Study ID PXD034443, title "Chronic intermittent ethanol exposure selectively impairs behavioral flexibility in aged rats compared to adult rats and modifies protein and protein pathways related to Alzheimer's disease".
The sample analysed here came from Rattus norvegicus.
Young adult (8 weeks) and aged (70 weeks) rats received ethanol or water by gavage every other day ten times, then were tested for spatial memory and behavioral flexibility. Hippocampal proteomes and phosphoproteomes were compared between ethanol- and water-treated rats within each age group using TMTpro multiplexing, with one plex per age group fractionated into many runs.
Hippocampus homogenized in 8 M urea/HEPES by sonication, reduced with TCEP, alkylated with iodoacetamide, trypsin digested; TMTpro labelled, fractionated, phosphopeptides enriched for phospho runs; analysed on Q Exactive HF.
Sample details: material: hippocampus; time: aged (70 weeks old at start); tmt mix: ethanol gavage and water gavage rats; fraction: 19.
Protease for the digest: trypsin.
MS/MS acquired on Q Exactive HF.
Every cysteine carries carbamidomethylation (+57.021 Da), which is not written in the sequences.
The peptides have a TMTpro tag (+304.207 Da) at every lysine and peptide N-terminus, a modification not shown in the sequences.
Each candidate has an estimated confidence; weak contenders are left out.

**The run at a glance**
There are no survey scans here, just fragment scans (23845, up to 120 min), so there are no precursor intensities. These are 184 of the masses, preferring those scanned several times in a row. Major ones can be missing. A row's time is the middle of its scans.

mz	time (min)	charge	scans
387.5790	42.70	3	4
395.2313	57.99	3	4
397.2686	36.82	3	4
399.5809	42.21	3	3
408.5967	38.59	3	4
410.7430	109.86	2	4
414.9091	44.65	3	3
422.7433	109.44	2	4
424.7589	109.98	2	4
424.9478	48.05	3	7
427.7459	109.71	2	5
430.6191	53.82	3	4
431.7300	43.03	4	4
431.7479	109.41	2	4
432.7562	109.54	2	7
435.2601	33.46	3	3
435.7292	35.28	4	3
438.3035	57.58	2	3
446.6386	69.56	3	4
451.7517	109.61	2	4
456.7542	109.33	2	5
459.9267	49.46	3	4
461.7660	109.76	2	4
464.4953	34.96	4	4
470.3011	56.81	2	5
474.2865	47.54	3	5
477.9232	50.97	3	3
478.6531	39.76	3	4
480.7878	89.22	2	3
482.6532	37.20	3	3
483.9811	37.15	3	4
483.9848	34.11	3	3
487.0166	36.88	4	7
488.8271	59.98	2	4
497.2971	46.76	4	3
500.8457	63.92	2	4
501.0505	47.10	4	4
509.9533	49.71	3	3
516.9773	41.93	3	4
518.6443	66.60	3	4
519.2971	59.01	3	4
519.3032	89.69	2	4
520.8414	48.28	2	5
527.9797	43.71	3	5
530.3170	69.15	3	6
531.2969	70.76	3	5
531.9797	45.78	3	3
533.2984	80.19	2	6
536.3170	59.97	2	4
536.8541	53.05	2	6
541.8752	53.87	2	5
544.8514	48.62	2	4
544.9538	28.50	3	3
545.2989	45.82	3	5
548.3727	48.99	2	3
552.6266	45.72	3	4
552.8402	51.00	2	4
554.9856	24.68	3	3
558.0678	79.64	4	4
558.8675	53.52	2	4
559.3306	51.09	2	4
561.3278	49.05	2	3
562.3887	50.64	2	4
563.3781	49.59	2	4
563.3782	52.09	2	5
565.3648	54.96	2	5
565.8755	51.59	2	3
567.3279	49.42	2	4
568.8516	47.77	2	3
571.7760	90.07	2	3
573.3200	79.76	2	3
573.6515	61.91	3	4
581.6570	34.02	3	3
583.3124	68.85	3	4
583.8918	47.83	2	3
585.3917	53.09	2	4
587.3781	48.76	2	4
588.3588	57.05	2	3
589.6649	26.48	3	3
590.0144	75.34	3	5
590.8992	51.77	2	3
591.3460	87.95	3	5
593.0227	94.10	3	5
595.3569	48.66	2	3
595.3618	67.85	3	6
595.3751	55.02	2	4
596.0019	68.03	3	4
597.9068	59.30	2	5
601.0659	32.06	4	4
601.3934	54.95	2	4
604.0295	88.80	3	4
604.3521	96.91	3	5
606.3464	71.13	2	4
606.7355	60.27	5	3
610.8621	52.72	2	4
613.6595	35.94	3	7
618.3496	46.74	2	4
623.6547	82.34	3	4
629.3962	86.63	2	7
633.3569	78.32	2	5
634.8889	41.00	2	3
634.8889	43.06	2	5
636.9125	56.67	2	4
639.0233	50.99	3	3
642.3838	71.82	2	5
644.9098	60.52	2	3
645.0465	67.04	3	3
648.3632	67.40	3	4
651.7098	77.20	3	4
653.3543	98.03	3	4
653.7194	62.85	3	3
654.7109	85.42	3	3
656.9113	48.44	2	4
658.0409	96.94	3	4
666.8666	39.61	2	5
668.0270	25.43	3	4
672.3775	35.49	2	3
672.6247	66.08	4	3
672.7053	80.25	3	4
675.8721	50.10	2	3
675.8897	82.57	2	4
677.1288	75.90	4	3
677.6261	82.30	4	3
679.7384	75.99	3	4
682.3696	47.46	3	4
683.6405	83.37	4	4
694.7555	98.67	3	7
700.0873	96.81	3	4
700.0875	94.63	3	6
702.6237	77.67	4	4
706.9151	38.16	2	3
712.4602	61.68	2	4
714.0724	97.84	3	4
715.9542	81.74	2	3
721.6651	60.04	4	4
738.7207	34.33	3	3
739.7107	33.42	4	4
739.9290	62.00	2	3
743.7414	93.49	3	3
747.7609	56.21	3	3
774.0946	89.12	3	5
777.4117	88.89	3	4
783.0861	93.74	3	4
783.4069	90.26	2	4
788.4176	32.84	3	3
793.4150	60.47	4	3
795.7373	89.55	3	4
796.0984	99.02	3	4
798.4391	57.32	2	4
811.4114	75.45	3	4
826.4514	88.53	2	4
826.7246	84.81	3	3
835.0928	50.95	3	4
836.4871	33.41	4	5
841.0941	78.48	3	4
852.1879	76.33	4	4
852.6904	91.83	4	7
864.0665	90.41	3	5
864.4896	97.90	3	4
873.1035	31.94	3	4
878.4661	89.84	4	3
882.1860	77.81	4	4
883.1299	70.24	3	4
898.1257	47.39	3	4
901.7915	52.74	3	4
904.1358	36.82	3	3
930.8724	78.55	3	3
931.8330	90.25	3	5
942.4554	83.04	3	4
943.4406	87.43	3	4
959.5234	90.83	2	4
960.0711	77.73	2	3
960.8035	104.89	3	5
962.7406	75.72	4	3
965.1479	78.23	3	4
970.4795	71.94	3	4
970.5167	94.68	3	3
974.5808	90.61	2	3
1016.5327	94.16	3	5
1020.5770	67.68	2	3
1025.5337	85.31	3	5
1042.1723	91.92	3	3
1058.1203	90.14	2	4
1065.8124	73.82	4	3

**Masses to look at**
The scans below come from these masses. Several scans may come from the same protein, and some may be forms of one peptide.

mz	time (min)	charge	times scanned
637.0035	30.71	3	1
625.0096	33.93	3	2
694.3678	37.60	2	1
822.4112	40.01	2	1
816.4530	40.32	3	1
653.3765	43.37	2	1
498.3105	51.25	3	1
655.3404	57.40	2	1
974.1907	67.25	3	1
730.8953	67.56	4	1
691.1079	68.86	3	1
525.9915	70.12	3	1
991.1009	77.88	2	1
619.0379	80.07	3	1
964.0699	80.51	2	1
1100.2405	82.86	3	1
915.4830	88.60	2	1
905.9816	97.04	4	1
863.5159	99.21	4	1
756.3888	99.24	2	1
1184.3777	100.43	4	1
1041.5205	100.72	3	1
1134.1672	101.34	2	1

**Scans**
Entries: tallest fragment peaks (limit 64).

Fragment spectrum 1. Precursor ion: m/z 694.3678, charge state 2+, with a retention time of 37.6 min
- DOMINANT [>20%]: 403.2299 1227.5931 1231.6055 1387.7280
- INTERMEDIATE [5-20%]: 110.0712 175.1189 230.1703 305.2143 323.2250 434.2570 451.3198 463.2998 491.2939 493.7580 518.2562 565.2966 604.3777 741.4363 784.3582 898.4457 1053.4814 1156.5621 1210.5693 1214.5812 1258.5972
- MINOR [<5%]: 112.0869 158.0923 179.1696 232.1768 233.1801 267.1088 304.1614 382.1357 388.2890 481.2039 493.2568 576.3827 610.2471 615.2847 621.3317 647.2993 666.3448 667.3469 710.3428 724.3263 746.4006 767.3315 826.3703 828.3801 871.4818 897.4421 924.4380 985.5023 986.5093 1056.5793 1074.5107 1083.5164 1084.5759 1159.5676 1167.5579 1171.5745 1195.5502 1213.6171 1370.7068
Fragment annotation:
175.1189,y1 +R
304.1614,y2 +E
403.2299,y3 +V
518.2562,y4 +D
647.2993,y5 +E
784.3582,y6 +H
897.4421,y7 +I
491.2939,b1 +W
604.3777,b2 +I
741.4363,b3 +H
985.5023,b5 +ED
493.2568,b5(2+)
1084.5759,b6 +V
1213.6171,b7 +E
158.0923,y1-NH3
767.3315,y6-NH3
463.2998,a1
576.3827,a2
1056.5793,a6
1387.7280,precursor
382.1357,int. HED
481.2039,int. HEDV
110.0712,immonium H
112.0869,immonium R-NH3
305.2143,cleaved tag
ID: WIHEDVER
How sure: 99%

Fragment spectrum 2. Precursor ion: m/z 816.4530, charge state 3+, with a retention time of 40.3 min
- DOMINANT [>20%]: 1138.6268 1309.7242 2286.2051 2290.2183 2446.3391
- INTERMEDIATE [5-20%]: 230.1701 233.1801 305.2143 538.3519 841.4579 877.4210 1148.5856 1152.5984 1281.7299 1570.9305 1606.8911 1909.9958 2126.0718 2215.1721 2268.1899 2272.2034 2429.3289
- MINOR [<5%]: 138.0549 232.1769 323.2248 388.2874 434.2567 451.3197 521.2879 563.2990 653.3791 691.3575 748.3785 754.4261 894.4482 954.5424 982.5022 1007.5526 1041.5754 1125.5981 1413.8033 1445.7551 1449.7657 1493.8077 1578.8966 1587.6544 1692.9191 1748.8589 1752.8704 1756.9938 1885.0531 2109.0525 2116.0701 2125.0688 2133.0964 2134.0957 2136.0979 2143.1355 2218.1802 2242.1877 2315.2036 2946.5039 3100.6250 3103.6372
Fragment annotation:
451.3197,y1 +K
538.3519,y2 +S
653.3791,y3 +D
754.4261,y4 +T
841.4579,y5 +S
954.5424,y6 +L
1041.5754,y7 +S
521.2879,y7(2+)
1138.6268,y8 +P
1570.9305,y9 +K
1756.9938,y11 +GE
1885.0531,y12 +Q
1007.5526,y13(2+) +E
434.2567,b1 +E
563.2990,b2 +E
691.3575,b3 +Q
748.3785,b4 +G
877.4210,b5 +E
1309.7242,b6 +K
1493.8077,b8 +PS
1606.8911,b9 +L
1909.9958,b12 +STD
1281.7299,a6
1578.8966,a9
305.2143,cleaved tag
ID: EEQGEKPSLSTDSK
How sure: 99%

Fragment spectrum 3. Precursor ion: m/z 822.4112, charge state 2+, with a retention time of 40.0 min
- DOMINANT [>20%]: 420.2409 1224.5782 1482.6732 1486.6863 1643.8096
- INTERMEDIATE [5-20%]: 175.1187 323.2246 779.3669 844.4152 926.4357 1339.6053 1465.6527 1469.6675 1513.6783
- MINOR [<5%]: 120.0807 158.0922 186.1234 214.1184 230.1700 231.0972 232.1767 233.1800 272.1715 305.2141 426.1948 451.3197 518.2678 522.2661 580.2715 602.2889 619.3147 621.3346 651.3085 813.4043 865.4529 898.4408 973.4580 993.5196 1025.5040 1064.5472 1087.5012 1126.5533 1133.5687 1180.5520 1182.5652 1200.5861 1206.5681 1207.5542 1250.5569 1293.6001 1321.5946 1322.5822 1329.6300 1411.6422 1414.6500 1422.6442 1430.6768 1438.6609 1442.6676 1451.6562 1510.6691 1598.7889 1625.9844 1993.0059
Fragment annotation:
175.1187,y1 +R
518.2678,y5
619.3147,y6 +T
865.4529,y8 +FV
993.5196,y9 +Q
1064.5472,y10 +A
1224.5782,y11 +C
420.2409,b1 +N[+0.9840]
580.2715,b2 +C
651.3085,b3 +A
779.3669,b4 +Q
926.4357,b5 +F
1025.5040,b6 +V
1126.5533,b7 +T
158.0922,y1-NH3
602.2889,y6-NH3
1206.5681,y11-H2O
1207.5542,y11-NH3
898.4408,a5
813.4043,precursor-H2O(2+)
1643.8096,precursor
120.0807,immonium F
305.2141,cleaved tag
ID: N[+0.9840]CAQFVTGSQAR
How sure: 99%

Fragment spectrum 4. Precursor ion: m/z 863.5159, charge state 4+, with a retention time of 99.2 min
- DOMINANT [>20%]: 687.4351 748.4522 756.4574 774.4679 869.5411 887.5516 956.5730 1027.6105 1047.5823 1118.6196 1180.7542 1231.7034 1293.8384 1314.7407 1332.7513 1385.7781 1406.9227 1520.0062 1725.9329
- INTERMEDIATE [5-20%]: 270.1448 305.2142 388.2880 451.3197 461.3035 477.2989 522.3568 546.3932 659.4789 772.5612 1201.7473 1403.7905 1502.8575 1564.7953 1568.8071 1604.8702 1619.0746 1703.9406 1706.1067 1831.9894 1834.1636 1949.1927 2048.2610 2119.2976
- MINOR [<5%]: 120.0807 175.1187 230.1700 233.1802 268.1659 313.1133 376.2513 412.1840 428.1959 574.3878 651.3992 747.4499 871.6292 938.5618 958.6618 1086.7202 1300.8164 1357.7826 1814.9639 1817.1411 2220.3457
Fragment annotation:
451.3197,y1 +K
522.3568,y2 +A
651.3992,y3 +E
748.4522,y4 +P
1180.7542,y5 +K
1293.8384,y6 +L
1406.9227,y7 +L
1520.0062,y8 +L
1619.0746,y9 +V
1706.1067,y10 +S
1834.1636,y11 +Q
1949.1927,y12 +D
2048.2610,y13 +V
2119.2976,y14 +A
2220.3457,y15 +T
376.2513,b1 +A
477.2989,b2 +T
687.4351,b4 +PL
774.4679,b5 +S
887.5516,b6 +L
1047.5823,b7 +C
1118.6196,b8 +A
1231.7034,b9 +L
1332.7513,b10 +T
1403.7905,b11 +A
1502.8575,b12 +V
1817.1411,y11-NH3
756.4574,b5-H2O
869.5411,b6-H2O
1314.7407,b10-H2O
1385.7781,b11-H2O
1814.9639,b15-H2O
546.3932,int. LK
659.4789,int. LLK
772.5612,int. LLLK
305.2142,cleaved tag
ID: ATPLSLCALTAVDQSVLLLKPEAK
How sure: 99%

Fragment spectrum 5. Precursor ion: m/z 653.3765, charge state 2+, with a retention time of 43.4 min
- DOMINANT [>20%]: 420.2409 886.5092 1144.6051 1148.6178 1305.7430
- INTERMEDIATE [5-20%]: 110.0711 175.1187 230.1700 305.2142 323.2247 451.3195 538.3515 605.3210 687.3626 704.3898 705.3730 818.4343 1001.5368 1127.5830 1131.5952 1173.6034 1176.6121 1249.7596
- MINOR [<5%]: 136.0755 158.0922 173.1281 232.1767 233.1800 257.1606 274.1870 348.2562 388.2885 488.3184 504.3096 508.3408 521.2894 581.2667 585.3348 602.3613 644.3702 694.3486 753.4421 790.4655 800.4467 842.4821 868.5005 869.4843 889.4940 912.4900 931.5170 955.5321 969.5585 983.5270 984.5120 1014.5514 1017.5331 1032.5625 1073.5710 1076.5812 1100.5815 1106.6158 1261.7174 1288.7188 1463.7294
Fragment annotation:
175.1187,y1 +R
274.1870,y2 +V
488.3184,y4 +LT
602.3613,y5 +N
886.5092,y8 +GQV
420.2409,b1 +N[+0.9840]
605.3210,b3 +GQ
704.3898,b4 +V
818.4343,b5 +N
931.5170,b6 +L
1032.5625,b7 +T
158.0922,y1-NH3
257.1606,y2-NH3
585.3348,y5-NH3
868.5005,y8-H2O
869.4843,y8-NH3
687.3626,b4-NH3
1014.5514,b7-H2O
644.3702,precursor-H2O(2+)
1305.7430,precursor
305.2142,cleaved tag
ID: N[+0.9840]GQVNLTVR
How sure: 99%

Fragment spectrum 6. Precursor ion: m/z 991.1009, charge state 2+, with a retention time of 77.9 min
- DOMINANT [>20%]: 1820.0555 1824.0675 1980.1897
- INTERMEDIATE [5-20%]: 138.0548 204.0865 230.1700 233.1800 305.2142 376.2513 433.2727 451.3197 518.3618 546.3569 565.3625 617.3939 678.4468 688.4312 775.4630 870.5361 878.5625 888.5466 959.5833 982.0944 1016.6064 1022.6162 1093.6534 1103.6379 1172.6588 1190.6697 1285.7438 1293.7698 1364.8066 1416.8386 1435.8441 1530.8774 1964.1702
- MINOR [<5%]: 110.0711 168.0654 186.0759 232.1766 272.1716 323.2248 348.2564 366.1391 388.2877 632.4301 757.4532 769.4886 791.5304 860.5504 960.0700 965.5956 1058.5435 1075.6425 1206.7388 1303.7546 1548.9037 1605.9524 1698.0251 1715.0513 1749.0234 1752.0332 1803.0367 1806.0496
Fragment annotation:
451.3197,y1 +K
565.3625,y2 +N
678.4468,y3 +I
791.5304,y4 +I
878.5625,y5 +S
965.5956,y6 +S
1022.6162,y7 +G
1093.6534,y8 +A
1206.7388,y9 +I
1293.7698,y10 +S
1364.8066,y11 +A
1435.8441,y12 +A
1605.9524,y14 +GL
376.2513,b1 +A
433.2727,b2 +G
546.3569,b3 +L
617.3939,b4 +A
688.4312,b5 +A
775.4630,b6 +S
888.5466,b7 +I
959.5833,b8 +A
1016.6064,b9 +G
1103.6379,b10 +S
1190.6697,b11 +S
1303.7546,b12 +I
1416.8386,b13 +I
1530.8774,b14 +N
860.5504,y5-H2O
1075.6425,y8-H2O
757.4532,b6-H2O
870.5361,b7-H2O
1172.6588,b11-H2O
1285.7438,b12-H2O
348.2564,a1
518.3618,a3
982.0944,precursor-H2O(2+)
305.2142,cleaved tag
ID: AGLAASIAGSSIINK
How sure: 99%

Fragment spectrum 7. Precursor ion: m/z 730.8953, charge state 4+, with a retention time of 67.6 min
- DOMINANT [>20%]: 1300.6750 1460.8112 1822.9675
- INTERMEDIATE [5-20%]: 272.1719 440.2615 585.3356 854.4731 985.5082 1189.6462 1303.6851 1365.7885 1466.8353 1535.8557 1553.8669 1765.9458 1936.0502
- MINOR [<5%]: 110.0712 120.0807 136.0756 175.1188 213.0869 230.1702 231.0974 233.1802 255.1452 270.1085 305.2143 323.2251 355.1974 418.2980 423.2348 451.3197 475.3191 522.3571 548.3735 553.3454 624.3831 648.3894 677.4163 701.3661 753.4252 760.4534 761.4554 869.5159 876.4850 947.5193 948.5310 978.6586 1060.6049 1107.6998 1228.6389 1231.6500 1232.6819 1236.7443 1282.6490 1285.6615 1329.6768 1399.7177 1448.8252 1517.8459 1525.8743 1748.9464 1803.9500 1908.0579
Fragment annotation:
175.1188,y1 +R
440.2615,y4 +PPA
553.3454,y5 +L
624.3831,y6 +A
753.4252,y7 +E
854.4731,y8 +T
985.5082,y9 +M
978.6586,b3 +KQL
1107.6998,b4 +E
1236.7443,b5 +E
1365.7885,b6 +E
1466.8353,b7 +T
1553.8669,b8 +S
1765.9458,b10 +PD
1822.9675,b11 +G
1936.0502,b12 +I
423.2348,y4-NH3
1448.8252,b7-H2O
1535.8557,b8-H2O
1525.8743,a8
1908.0579,a12
270.1085,int. PDG
305.2143,cleaved tag
ID: KQLEEETSPDGIMTEALPPAR
How sure: 95%
Other possibilities: KQLEEETSPDGIMTEALPAPR (5%)

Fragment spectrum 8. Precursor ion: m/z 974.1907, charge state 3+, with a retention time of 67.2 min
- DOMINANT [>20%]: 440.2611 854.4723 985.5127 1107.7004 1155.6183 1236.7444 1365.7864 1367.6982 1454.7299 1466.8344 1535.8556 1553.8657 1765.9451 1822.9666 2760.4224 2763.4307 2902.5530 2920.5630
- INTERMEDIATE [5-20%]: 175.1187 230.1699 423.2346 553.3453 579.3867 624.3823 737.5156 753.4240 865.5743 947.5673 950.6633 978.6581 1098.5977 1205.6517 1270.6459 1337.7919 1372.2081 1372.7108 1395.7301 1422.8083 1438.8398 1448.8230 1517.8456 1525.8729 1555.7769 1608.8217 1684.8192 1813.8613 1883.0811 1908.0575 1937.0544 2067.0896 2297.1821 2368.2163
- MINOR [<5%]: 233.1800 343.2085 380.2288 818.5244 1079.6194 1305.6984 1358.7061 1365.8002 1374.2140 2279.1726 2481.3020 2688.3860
The same neutral mass as scan 7, at another charge and at about the same time. The peaks in common include that scan's b11, y1, y4, y5, y6, y7, y8 and y9.
Fragment annotation:
175.1187,y1 +R
343.2085,y3 +PA
440.2611,y4 +P
553.3453,y5 +L
624.3823,y6 +A
753.4240,y7 +E
854.4723,y8 +T
985.5127,y9 +M
1098.5977,y10 +I
1155.6183,y11 +G
1270.6459,y12 +D
1367.6982,y13 +P
1454.7299,y14 +S
1555.7769,y15 +T
1684.8192,y16 +E
1813.8613,y17 +E
737.5156,b1 +K
865.5743,b2 +Q
978.6581,b3 +L
1107.7004,b4 +E
1236.7444,b5 +E
1365.7864,b6 +E
1466.8344,b7 +T
1553.8657,b8 +S
1765.9451,b10 +PD
1822.9666,b11 +G
2067.0896,b13 +IM
2297.1821,b15 +TE
2368.2163,b16 +A
2481.3020,b17 +L
423.2346,y4-NH3
1448.8230,b7-H2O
1535.8556,b8-H2O
2279.1726,b15-H2O
950.6633,a3
1337.7919,a6
1438.8398,a7
1525.8729,a8
2920.5630,precursor
ID: KQLEEETSPDGIMTEALPPAR
How sure: 99%

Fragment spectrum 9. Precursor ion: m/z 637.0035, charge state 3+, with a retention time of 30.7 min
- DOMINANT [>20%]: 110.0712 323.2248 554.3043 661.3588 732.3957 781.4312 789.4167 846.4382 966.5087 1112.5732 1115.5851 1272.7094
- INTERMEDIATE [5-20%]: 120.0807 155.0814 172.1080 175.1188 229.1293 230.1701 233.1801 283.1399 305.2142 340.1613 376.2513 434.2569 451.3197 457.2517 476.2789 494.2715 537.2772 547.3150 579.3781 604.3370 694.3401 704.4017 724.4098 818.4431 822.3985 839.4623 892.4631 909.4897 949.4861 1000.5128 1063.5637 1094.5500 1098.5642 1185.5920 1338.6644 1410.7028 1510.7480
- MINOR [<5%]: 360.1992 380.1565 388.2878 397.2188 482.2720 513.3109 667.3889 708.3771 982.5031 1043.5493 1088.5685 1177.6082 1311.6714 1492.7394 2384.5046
Fragment annotation:
175.1188,y1 +R
360.1992,y3 +GQ
457.2517,y4 +P
229.1293,y4(2+)
554.3043,y5 +P
667.3889,y6 +L
724.4098,y7 +G
781.4312,y8 +G
909.4897,y9 +Q
966.5087,y10 +G
1063.5637,y11 +P
1177.6082,y13 +GG
476.2789,b3 +GGG
547.3150,b4 +A
604.3370,b5 +G
661.3588,b6 +G
732.3957,b7 +A
789.4167,b8 +G
846.4382,b9 +G
1000.5128,b11 +PG
1185.5920,b13 +QG
537.2772,y5-NH3
892.4631,y9-NH3
949.4861,y10-NH3
982.5031,b11-H2O
1338.6644,b15-NH3
704.4017,a7
818.4431,a9
155.0814,int. GP
283.1399,int. PGQ
340.1613,int. GPGQ
305.2142,cleaved tag
ID: GGGAGGAGGPGQGGLPPGQR
How sure: 99%

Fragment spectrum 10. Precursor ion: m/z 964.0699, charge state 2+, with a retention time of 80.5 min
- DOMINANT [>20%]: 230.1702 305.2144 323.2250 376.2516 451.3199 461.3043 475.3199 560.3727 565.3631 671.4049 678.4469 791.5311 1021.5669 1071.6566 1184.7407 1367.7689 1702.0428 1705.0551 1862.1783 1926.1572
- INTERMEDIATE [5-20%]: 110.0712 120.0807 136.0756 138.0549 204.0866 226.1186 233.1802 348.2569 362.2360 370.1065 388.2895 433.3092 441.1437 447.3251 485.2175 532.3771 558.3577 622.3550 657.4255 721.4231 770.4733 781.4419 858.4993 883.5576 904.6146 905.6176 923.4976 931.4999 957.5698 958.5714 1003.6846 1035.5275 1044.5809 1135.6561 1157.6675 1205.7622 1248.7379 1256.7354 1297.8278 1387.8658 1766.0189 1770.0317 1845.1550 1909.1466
Fragment annotation:
451.3199,y1 +K
671.4049,y3 +GY
770.4733,y4 +V
883.5576,y5 +L
1367.7689,y9
362.2360,b1 +G
461.3043,b2 +V
560.3727,b3 +V
657.4255,b4 +P
931.4999,b6 +CN
1044.5809,b7 +I
1157.6675,b8 +L
1256.7354,b9 +V
433.3092,a2
532.3771,a3
485.2175,int. PCNI
136.0756,immonium Y
305.2144,cleaved tag
ID: GVVPCNILVGYK
How sure: 99%

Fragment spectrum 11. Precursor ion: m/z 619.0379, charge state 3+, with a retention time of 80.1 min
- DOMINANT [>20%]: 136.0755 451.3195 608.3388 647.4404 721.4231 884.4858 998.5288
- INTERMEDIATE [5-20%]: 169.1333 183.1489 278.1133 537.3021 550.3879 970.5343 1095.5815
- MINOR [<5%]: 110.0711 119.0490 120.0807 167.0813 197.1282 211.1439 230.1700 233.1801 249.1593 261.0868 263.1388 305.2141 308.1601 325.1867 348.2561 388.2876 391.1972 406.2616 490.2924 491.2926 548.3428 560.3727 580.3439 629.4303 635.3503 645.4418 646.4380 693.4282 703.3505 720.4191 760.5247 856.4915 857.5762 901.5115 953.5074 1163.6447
Fragment annotation:
451.3195,y1 +K
550.3879,y2 +V
647.4404,y3 +P
760.5247,y4 +I
857.5762,y5 +P
406.2616,b1 +T
537.3021,b2 +M
608.3388,b3 +A
721.4231,b4 +L
884.4858,b5 +Y
998.5288,b6 +N
1095.5815,b7 +P
629.4303,y3-H2O
580.3439,a3
693.4282,a4
856.4915,a5
970.5343,a6
169.1333,int. PV-CO
183.1489,int. PI-CO
197.1282,int. PV
211.1439,int. PI
278.1133,int. YN
325.1867,int. NPI
391.1972,int. LYN
136.0755,immonium Y
305.2141,cleaved tag
ID: TMALYNPIPVK
How sure: 99%

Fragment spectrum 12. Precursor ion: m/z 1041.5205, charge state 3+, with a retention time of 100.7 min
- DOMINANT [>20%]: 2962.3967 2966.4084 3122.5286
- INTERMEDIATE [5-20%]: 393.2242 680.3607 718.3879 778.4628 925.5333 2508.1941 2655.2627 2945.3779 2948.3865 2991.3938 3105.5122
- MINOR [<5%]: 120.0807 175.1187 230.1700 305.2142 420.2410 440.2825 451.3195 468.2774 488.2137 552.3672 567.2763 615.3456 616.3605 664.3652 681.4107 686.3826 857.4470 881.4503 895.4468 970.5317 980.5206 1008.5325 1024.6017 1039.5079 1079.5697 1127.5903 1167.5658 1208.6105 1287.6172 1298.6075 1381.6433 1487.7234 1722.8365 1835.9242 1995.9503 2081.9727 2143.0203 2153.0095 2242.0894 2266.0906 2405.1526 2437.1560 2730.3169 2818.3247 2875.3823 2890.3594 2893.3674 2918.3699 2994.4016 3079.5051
Fragment annotation:
451.3195,y1 +K
552.3672,y2 +T
681.4107,y3 +E
778.4628,y4 +P
925.5333,y5 +F
1024.6017,y6 +V
420.2410,b1 +N[+0.9840]
567.2763,b2 +M[+15.9949]
680.3607,b3 +I
1039.5079,b6 +PFD
1167.5658,b7 +Q
1298.6075,b8 +M
616.3605,b3-CH4SO
1381.6433,b9-H2O
120.0807,immonium F
305.2142,cleaved tag
ID: N[+0.9840]M[+15.9949]IPFDQMTIDDLNEVFPETK
How sure: 99%

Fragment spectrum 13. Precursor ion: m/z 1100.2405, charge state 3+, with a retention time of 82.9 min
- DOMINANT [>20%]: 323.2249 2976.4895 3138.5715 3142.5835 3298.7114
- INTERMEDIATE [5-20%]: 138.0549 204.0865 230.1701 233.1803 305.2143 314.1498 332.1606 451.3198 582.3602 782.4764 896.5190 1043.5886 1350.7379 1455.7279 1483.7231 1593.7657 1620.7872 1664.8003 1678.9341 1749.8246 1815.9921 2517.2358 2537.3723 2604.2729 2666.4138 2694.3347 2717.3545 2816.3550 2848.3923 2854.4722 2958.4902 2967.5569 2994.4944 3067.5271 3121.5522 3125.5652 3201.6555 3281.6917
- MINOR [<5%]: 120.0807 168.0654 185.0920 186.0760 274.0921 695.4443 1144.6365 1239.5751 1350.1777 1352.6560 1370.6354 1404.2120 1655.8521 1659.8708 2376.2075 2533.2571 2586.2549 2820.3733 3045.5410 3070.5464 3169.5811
Fragment annotation: nothing assigned
ID: no reliable match

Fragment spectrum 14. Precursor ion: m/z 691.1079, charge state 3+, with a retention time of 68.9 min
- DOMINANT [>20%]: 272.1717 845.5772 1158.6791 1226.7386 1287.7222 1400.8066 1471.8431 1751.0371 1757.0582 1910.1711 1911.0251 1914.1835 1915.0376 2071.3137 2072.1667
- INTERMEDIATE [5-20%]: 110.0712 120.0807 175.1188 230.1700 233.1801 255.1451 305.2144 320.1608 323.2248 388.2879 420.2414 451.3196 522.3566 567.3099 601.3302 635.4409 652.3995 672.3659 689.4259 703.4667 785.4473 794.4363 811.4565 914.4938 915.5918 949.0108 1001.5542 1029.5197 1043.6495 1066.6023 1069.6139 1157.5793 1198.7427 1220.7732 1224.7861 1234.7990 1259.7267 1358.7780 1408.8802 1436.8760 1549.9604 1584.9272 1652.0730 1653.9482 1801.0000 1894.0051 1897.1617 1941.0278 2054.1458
Fragment annotation:
451.3196,y1 +K
522.3566,y2 +A
635.4409,y3 +L
845.5772,y5 +PI
1652.0730,y9
420.2414,b1 +D
567.3099,b2 +F
794.4363,b4 +IN
1226.7386,b5 +K
1436.8760,b7 +PI
1549.9604,b8 +L
652.3995,a3
1198.7427,a5
1408.8802,a7
2071.3137,precursor
120.0807,immonium F
305.2144,cleaved tag
ID: DFINKPILAK
How sure: 99%
Probably mixed in: RVELLQDELALSEPR (3+), giving y1 175.1188, y2 272.1717, y5 601.3302, y6 672.3659, b3 689.4259, y7 785.4473, y8 914.4938, b5 915.5918, y9 1029.5197, b6 1043.6495, y10 1157.5793, b7 1158.6791, b8 1287.7222, b9 1400.8066, b10 1471.8431, b11 1584.9272, b13 1801.0000

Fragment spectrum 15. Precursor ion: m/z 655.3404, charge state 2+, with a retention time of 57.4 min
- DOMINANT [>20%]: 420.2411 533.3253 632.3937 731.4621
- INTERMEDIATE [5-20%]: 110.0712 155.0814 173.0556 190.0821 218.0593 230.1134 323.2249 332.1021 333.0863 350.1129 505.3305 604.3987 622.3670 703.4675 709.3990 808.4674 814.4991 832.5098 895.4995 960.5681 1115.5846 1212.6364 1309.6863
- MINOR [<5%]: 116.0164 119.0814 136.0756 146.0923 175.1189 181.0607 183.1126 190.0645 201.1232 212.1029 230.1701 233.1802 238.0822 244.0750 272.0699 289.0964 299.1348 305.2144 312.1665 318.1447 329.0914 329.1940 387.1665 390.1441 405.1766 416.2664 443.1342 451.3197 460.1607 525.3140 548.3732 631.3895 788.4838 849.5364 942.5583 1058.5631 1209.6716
Fragment annotation:
190.0821,y2 +GN
350.1129,y3 +C
420.2411,b1 +D
533.3253,b2 +L
632.3937,b3 +V
731.4621,b4 +V
832.5098,b5 +T
960.5681,b6 +Q
173.0556,y2-NH3
332.1021,y3-H2O
333.0863,y3-NH3
460.1607,y4-H2O
814.4991,b5-H2O
942.5583,b6-H2O
505.3305,a2
604.3987,a3
703.4675,a4
183.1126,int. VT-H2O
190.0645,int. CG-CO
201.1232,int. VT
212.1029,int. TQ-H2O
218.0593,int. CG
230.1134,int. TQ
289.0964,int. QC
390.1441,int. TQC
305.2144,cleaved tag
ID: DLVVTQCGN
How sure: 99%

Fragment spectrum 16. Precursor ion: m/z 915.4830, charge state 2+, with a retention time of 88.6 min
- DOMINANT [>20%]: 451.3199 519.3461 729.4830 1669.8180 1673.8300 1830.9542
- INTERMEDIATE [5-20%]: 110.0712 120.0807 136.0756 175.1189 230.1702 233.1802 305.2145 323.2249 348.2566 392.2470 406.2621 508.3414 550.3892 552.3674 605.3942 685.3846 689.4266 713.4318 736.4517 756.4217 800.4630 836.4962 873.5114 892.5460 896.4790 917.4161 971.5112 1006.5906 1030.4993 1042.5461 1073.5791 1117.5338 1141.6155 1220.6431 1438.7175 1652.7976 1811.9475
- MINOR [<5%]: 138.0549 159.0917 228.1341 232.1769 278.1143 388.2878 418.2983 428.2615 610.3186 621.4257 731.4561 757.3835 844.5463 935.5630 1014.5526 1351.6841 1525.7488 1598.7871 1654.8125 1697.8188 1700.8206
Fragment annotation:
175.1189,y1 +R
713.4318,y6
800.4630,y7 +S
1073.5791,y9 +CL
1220.6431,y10 +F
1351.6841,y11 +M
1438.7175,y12 +S
392.2470,b1 +S
610.3186,b3 +SM
757.3835,b4 +F
917.4161,b5 +C
1030.4993,b6 +L
1117.5338,b7 +S
1525.7488,b11-NH3
120.0807,immonium F
305.2145,cleaved tag
ID: SSMFCLSPTNLLR
How sure: 90%

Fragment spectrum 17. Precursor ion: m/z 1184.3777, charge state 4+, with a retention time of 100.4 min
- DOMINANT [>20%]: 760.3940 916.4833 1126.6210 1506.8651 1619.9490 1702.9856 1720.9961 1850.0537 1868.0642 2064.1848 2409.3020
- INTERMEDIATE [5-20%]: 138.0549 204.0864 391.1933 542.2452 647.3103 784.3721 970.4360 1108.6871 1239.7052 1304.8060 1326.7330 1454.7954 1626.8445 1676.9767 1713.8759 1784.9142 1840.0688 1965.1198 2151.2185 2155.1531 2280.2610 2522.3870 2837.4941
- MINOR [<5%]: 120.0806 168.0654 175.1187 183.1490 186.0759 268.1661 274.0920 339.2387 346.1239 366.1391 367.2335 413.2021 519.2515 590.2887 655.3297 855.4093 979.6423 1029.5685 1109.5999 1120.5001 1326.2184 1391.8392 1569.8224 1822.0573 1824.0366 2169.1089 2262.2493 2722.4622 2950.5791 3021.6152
Fragment annotation:
175.1187,y1 +R
391.1933,y3 +SE
519.2515,y4 +Q
590.2887,y5 +A
647.3103,y6 +G
760.3940,y7 +L
916.4833,y9 +GV
1029.5685,y10 +I
1126.6210,y11 +P
1239.7052,y12 +L
1326.7330,y13 +S
1454.7954,y14 +Q
1569.8224,y15 +D
1626.8445,y16 +G
1713.8759,y17 +S
1784.9142,y18 +A
979.6423,b3 +IKE
1108.6871,b4 +E
1304.8060,b6 +PV
1391.8392,b7 +S
1506.8651,b8 +D
1619.9490,b9 +I
1720.9961,b10 +T
1868.0642,b11 +F
1965.1198,b12 +P
2064.1848,b13 +V
2151.2185,b14 +S
2280.2610,b15 +E
2409.3020,b16 +E
2522.3870,b17 +L
1326.2184,b18(2+) +E
2722.4622,b19 +A
2837.4941,b20 +D
2950.5791,b21 +L
3021.6152,b22 +A
1109.5999,y11-NH3
1702.9856,b10-H2O
1850.0537,b11-H2O
2262.2493,b15-H2O
1840.0688,a11
268.1661,int. PIG
346.1239,int. SEE
367.2335,int. PIGV
413.2021,int. EPVS
542.2452,int. PVSEE
655.3297,int. PVSEEL
120.0806,immonium F
ID: IKEEPVSDITFPVSEELEADLASGDQSLPIGVLGAQSER
How sure: 95%
Other possibilities: KIEEPVSDITFPVSEELEADLASGDQSLPIGVLGAQSER (5%)

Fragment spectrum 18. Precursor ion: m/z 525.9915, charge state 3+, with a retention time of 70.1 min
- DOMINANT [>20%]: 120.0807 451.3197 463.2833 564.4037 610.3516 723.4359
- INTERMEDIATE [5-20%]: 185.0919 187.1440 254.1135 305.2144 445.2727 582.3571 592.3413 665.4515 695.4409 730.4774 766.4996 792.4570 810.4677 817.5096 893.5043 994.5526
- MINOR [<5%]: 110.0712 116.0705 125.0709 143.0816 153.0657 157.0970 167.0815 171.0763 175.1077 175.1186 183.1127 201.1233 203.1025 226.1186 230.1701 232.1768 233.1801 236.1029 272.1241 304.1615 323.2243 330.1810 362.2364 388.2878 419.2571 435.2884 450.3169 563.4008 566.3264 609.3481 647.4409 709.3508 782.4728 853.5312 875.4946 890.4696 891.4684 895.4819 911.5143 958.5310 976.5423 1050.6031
Fragment annotation:
451.3197,y1 +K
564.4037,y2 +L
665.4515,y3 +T
766.4996,y4 +T
853.5312,y5 +S
362.2364,b1 +G
463.2833,b2 +T
610.3516,b3 +F
723.4359,b4 +L
810.4677,b5 +S
911.5143,b6 +T
647.4409,y3-H2O
445.2727,b2-H2O
592.3413,b3-H2O
792.4570,b5-H2O
893.5043,b6-H2O
994.5526,b7-H2O
435.2884,a2
582.3571,a3
695.4409,a4
782.4728,a5
175.1077,int. TT-CO
183.1127,int. LS-H2O
185.0919,int. TT-H2O
201.1233,int. LS
203.1025,int. TT
120.0807,immonium F
305.2144,cleaved tag
ID: GTFLSTTLK
How sure: 99%

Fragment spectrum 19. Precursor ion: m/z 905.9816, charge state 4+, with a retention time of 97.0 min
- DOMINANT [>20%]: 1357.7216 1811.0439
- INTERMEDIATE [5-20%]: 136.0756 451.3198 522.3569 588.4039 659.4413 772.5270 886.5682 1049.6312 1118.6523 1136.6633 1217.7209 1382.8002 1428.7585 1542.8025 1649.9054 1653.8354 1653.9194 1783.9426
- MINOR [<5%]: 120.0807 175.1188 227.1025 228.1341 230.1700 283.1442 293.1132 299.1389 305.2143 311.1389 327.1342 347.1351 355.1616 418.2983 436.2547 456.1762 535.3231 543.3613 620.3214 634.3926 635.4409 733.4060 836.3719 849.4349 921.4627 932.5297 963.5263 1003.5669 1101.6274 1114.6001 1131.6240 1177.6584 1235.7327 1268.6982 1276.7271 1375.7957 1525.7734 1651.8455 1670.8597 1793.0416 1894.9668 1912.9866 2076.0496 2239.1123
Fragment annotation:
451.3198,y1 +K
522.3569,y2 +A
635.4409,y3 +L
932.5297,y5 +CH
1003.5669,y6 +A
1131.6240,y7 +Q
1357.7216,y9 +PE
1428.7585,y10 +A
1542.8025,y11 +N
1670.8597,y12 +Q
1783.9426,y13 +I
1912.9866,y14 +E
2076.0496,y15 +Y
2239.1123,y16 +Y
418.2983,b1 +L
588.4039,b3 +GL
659.4413,b4 +A
772.5270,b5 +L
886.5682,b6 +N
1049.6312,b7 +Y
1136.6633,b8 +S
1235.7327,b9 +V
1382.8002,b10 +F
1114.6001,y7-NH3
1525.7734,y11-NH3
1653.8354,y12-NH3
1894.9668,y14-H2O
1118.6523,b8-H2O
1217.7209,b9-H2O
227.1025,int. PE
228.1341,int. LN
283.1442,int. FY-CO
293.1132,int. YE
299.1389,int. YY-CO
311.1389,int. FY
327.1342,int. YY
355.1616,int. PEQ
456.1762,int. YYE
120.0807,immonium F
136.0756,immonium Y
305.2143,cleaved tag
ID: LGLALNYSVFYYEIQNAPEQACHLAK
How sure: 99%
Probably mixed in: MVVTLTFGDVVAVR (2+), giving y1 175.1188, b2 535.3231, y5 543.3613, b3 634.3926, y9 963.5263, y11 1177.6584, y12 1276.7271, y13 1375.7957

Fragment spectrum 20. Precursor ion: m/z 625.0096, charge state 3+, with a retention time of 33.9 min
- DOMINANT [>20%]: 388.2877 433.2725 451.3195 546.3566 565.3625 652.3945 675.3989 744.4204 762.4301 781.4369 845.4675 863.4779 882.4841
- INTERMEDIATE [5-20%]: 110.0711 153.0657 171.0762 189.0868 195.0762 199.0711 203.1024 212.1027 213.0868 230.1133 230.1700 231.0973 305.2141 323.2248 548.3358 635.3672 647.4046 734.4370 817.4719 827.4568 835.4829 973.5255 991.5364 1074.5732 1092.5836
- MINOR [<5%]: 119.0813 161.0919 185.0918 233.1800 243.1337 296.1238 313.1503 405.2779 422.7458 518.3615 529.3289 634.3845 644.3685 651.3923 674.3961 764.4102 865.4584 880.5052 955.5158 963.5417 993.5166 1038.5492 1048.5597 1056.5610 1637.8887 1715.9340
Fragment annotation:
451.3195,y1 +K
565.3625,y2 +N
652.3945,y3 +S
781.4369,y4 +E
882.4841,y5 +T
433.2725,b1 +Q
546.3566,b2 +L
675.3989,b3 +E
762.4301,b4 +S
863.4779,b5 +T
991.5364,b6 +Q
1092.5836,b7 +T
548.3358,y2-NH3
634.3845,y3-H2O
635.3672,y3-NH3
764.4102,y4-NH3
865.4584,y5-NH3
993.5166,y6-NH3
529.3289,b2-NH3
744.4204,b4-H2O
845.4675,b5-H2O
973.5255,b6-H2O
1074.5732,b7-H2O
405.2779,a1
518.3615,a2
647.4046,a3
734.4370,a4
835.4829,a5
963.5417,a6
161.0919,int. ST-CO
171.0762,int. ST-H2O
189.0868,int. ST
203.1024,int. TE-CO
212.1027,int. TQ-H2O
213.0868,int. TE-H2O
230.1133,int. TQ
231.0973,int. TE
243.1337,int. LE
305.2141,cleaved tag
ID: QLESTQTESNK
How sure: 99%

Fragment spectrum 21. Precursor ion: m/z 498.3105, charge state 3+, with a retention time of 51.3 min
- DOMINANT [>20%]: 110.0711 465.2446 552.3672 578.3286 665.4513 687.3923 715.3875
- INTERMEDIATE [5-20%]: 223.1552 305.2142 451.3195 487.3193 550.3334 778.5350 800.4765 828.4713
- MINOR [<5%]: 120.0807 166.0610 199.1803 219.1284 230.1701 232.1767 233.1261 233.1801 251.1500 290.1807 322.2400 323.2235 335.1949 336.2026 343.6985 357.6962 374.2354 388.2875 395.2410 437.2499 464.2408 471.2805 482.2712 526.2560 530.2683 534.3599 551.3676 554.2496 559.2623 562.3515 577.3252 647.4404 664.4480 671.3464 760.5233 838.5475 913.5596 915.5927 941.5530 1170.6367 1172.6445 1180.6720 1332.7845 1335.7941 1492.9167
Fragment annotation:
451.3195,y1 +K
552.3672,y2 +T
665.4513,y3 +L
778.5350,y4 +I
915.5927,y5 +H
465.2446,b1 +C
578.3286,b2 +L
715.3875,b3 +H
828.4713,b4 +I
941.5530,b5 +L
471.2805,b5(2+)
534.3599,y2-H2O
647.4404,y3-H2O
760.5233,y4-H2O
437.2499,a1
550.3334,a2
687.3923,a3
800.4765,a4
913.5596,a5
1492.9167,precursor
223.1552,int. LH-CO
251.1500,int. LH
110.0711,immonium H
305.2142,cleaved tag
ID: CLHILTK
How sure: 99%

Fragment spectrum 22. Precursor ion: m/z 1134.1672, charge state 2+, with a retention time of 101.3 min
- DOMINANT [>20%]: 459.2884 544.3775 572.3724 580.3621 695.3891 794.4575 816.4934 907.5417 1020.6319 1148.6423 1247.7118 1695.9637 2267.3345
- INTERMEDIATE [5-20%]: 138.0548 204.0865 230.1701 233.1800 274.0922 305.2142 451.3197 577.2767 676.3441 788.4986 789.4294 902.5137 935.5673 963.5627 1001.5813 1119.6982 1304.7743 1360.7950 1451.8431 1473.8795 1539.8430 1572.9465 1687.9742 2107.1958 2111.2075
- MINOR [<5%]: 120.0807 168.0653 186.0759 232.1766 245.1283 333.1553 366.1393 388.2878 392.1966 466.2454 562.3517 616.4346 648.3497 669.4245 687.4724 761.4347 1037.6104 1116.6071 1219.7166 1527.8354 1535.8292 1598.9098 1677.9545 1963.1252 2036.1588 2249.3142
Fragment annotation:
451.3197,y1 +K
580.3621,y2 +E
695.3891,y3 +D
794.4575,y4 +V
907.5417,y5 +L
1020.6319,y6 +L
1119.6982,y7 +V
1304.7743,y9 +GQ
1451.8431,y10 +F
1598.9098,y11 +F
1695.9637,y12 +P
459.2884,b2 +PG
572.3724,b3 +L
669.4245,b4 +P
816.4934,b5 +F
963.5627,b6 +F
1148.6423,b8 +GQ
1247.7118,b9 +V
1360.7950,b10 +L
1473.8795,b11 +L
1572.9465,b12 +V
1687.9742,b13 +D
562.3517,y2-H2O
1677.9545,y12-H2O
544.3775,a3
788.4986,a5
935.5673,a6
1219.7166,a9
2267.3345,precursor
245.1283,int. PF
333.1553,int. FGQ
392.1966,int. PFF
577.2767,int. PFFGQ
676.3441,int. PFFGQV
120.0807,immonium F
305.2142,cleaved tag
ID: PGLPFFGQVLLVDEK
How sure: 99%

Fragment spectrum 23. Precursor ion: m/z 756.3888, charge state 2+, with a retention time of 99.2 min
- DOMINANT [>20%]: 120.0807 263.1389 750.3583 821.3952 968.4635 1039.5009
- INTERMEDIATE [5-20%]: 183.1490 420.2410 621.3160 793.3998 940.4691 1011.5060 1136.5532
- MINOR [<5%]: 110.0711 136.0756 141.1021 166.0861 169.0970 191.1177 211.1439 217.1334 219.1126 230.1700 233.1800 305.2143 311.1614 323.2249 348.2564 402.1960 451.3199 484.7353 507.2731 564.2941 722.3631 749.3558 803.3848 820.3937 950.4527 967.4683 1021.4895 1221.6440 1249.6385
Fragment annotation:
166.0861,y1 +F
263.1389,y2 +P
420.2410,b1 +D
507.2731,b2 +S
564.2941,b3 +G
621.3160,b4 +G
750.3583,b5 +E
821.3952,b6 +A
968.4635,b7 +F
1039.5009,b8 +A
1136.5532,b9 +P
1249.6385,b10 +I
803.3848,b6-H2O
950.4527,b7-H2O
1021.4895,b8-H2O
722.3631,a5
793.3998,a6
940.4691,a7
1011.5060,a8
1221.6440,a10
141.1021,int. AP-CO
169.0970,int. AP
183.1490,int. PI-CO
191.1177,int. AF-CO
211.1439,int. PI
219.1126,int. AF
120.0807,immonium F
305.2143,cleaved tag
ID: DSGGEAFAPIPF
How sure: 99%

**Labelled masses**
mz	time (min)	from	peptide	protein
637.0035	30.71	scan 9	GGGAGGAGGPGQGGLPPGQR	Cacna1b
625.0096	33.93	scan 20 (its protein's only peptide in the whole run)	QLESTQTESNK	Kif5b (rests on one peptide)
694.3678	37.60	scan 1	WIHEDVER	Calu
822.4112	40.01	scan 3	N[+0.9840]CAQFVTGSQAR	Atp5pd
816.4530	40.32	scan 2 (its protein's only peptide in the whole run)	EEQGEKPSLSTDSK	Pcnx1 (rests on one peptide)
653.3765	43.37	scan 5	N[+0.9840]GQVNLTVR	Magi2
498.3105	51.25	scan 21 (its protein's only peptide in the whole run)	CLHILTK	Copg2 (rests on one peptide)
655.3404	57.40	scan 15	DLVVTQCGN	Gucy1b1
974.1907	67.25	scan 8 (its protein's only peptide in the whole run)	KQLEEETSPDGIMTEALPPAR	Ndufb9 (rests on one peptide)
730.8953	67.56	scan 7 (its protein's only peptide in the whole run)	KQLEEETSPDGIMTEALPPAR	Ndufb9 (rests on one peptide)
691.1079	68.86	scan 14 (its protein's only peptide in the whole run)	DFINKPILAK	Pld1 (rests on one peptide)
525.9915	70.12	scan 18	GTFLSTTLK	Magi2
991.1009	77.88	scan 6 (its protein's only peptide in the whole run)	AGLAASIAGSSIINK	Dgkh (rests on one peptide)
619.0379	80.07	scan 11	TMALYNPIPVK	Cacna1b
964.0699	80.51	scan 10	GVVPCNILVGYK	Serinc1
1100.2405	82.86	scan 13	not assigned	-
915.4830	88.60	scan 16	SSMFCLSPTNLLR	Cacna1b
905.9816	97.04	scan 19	LGLALNYSVFYYEIQNAPEQACHLAK	Ywhag
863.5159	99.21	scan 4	ATPLSLCALTAVDQSVLLLKPEAK	A1m
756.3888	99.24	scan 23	DSGGEAFAPIPF	Otud7b
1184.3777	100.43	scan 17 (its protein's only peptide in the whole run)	IKEEPVSDITFPVSEELEADLASGDQSLPIGVLGAQSER	Supt7l (rests on one peptide)
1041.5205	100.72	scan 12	N[+0.9840]M[+15.9949]IPFDQMTIDDLNEVFPETK	Atp5pd
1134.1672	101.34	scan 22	PGLPFFGQVLLVDEK	A1m

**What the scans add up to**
- Scans 3 and 12: 2 peptides of ATP synthase peripheral stalk subunit d, mitochondrial (Atp5pd, P31399). These scans cover residues 100-111 and 124-144 of its 161 residues.
- Scans 4 and 22: 2 peptides of Alpha-1-macroglobulin (A1m, Q63041). These scans cover residues 360-374 and 588-611 of its 1500 residues.
- Scans 5 and 18: 2 peptides of Membrane-associated guanylate kinase, WW and PDZ domain-containing protein 2 (Magi2, O88382). These scans cover residues 422-430 and 851-859 of its 1277 residues.
- Scans 9, 11 and 16: 3 peptides of Voltage-dependent N-type calcium channel subunit alpha-1B (Cacna1b, Q02294). These scans cover residues 23-42, 55-65 and 1126-1138 of its 2336 residues.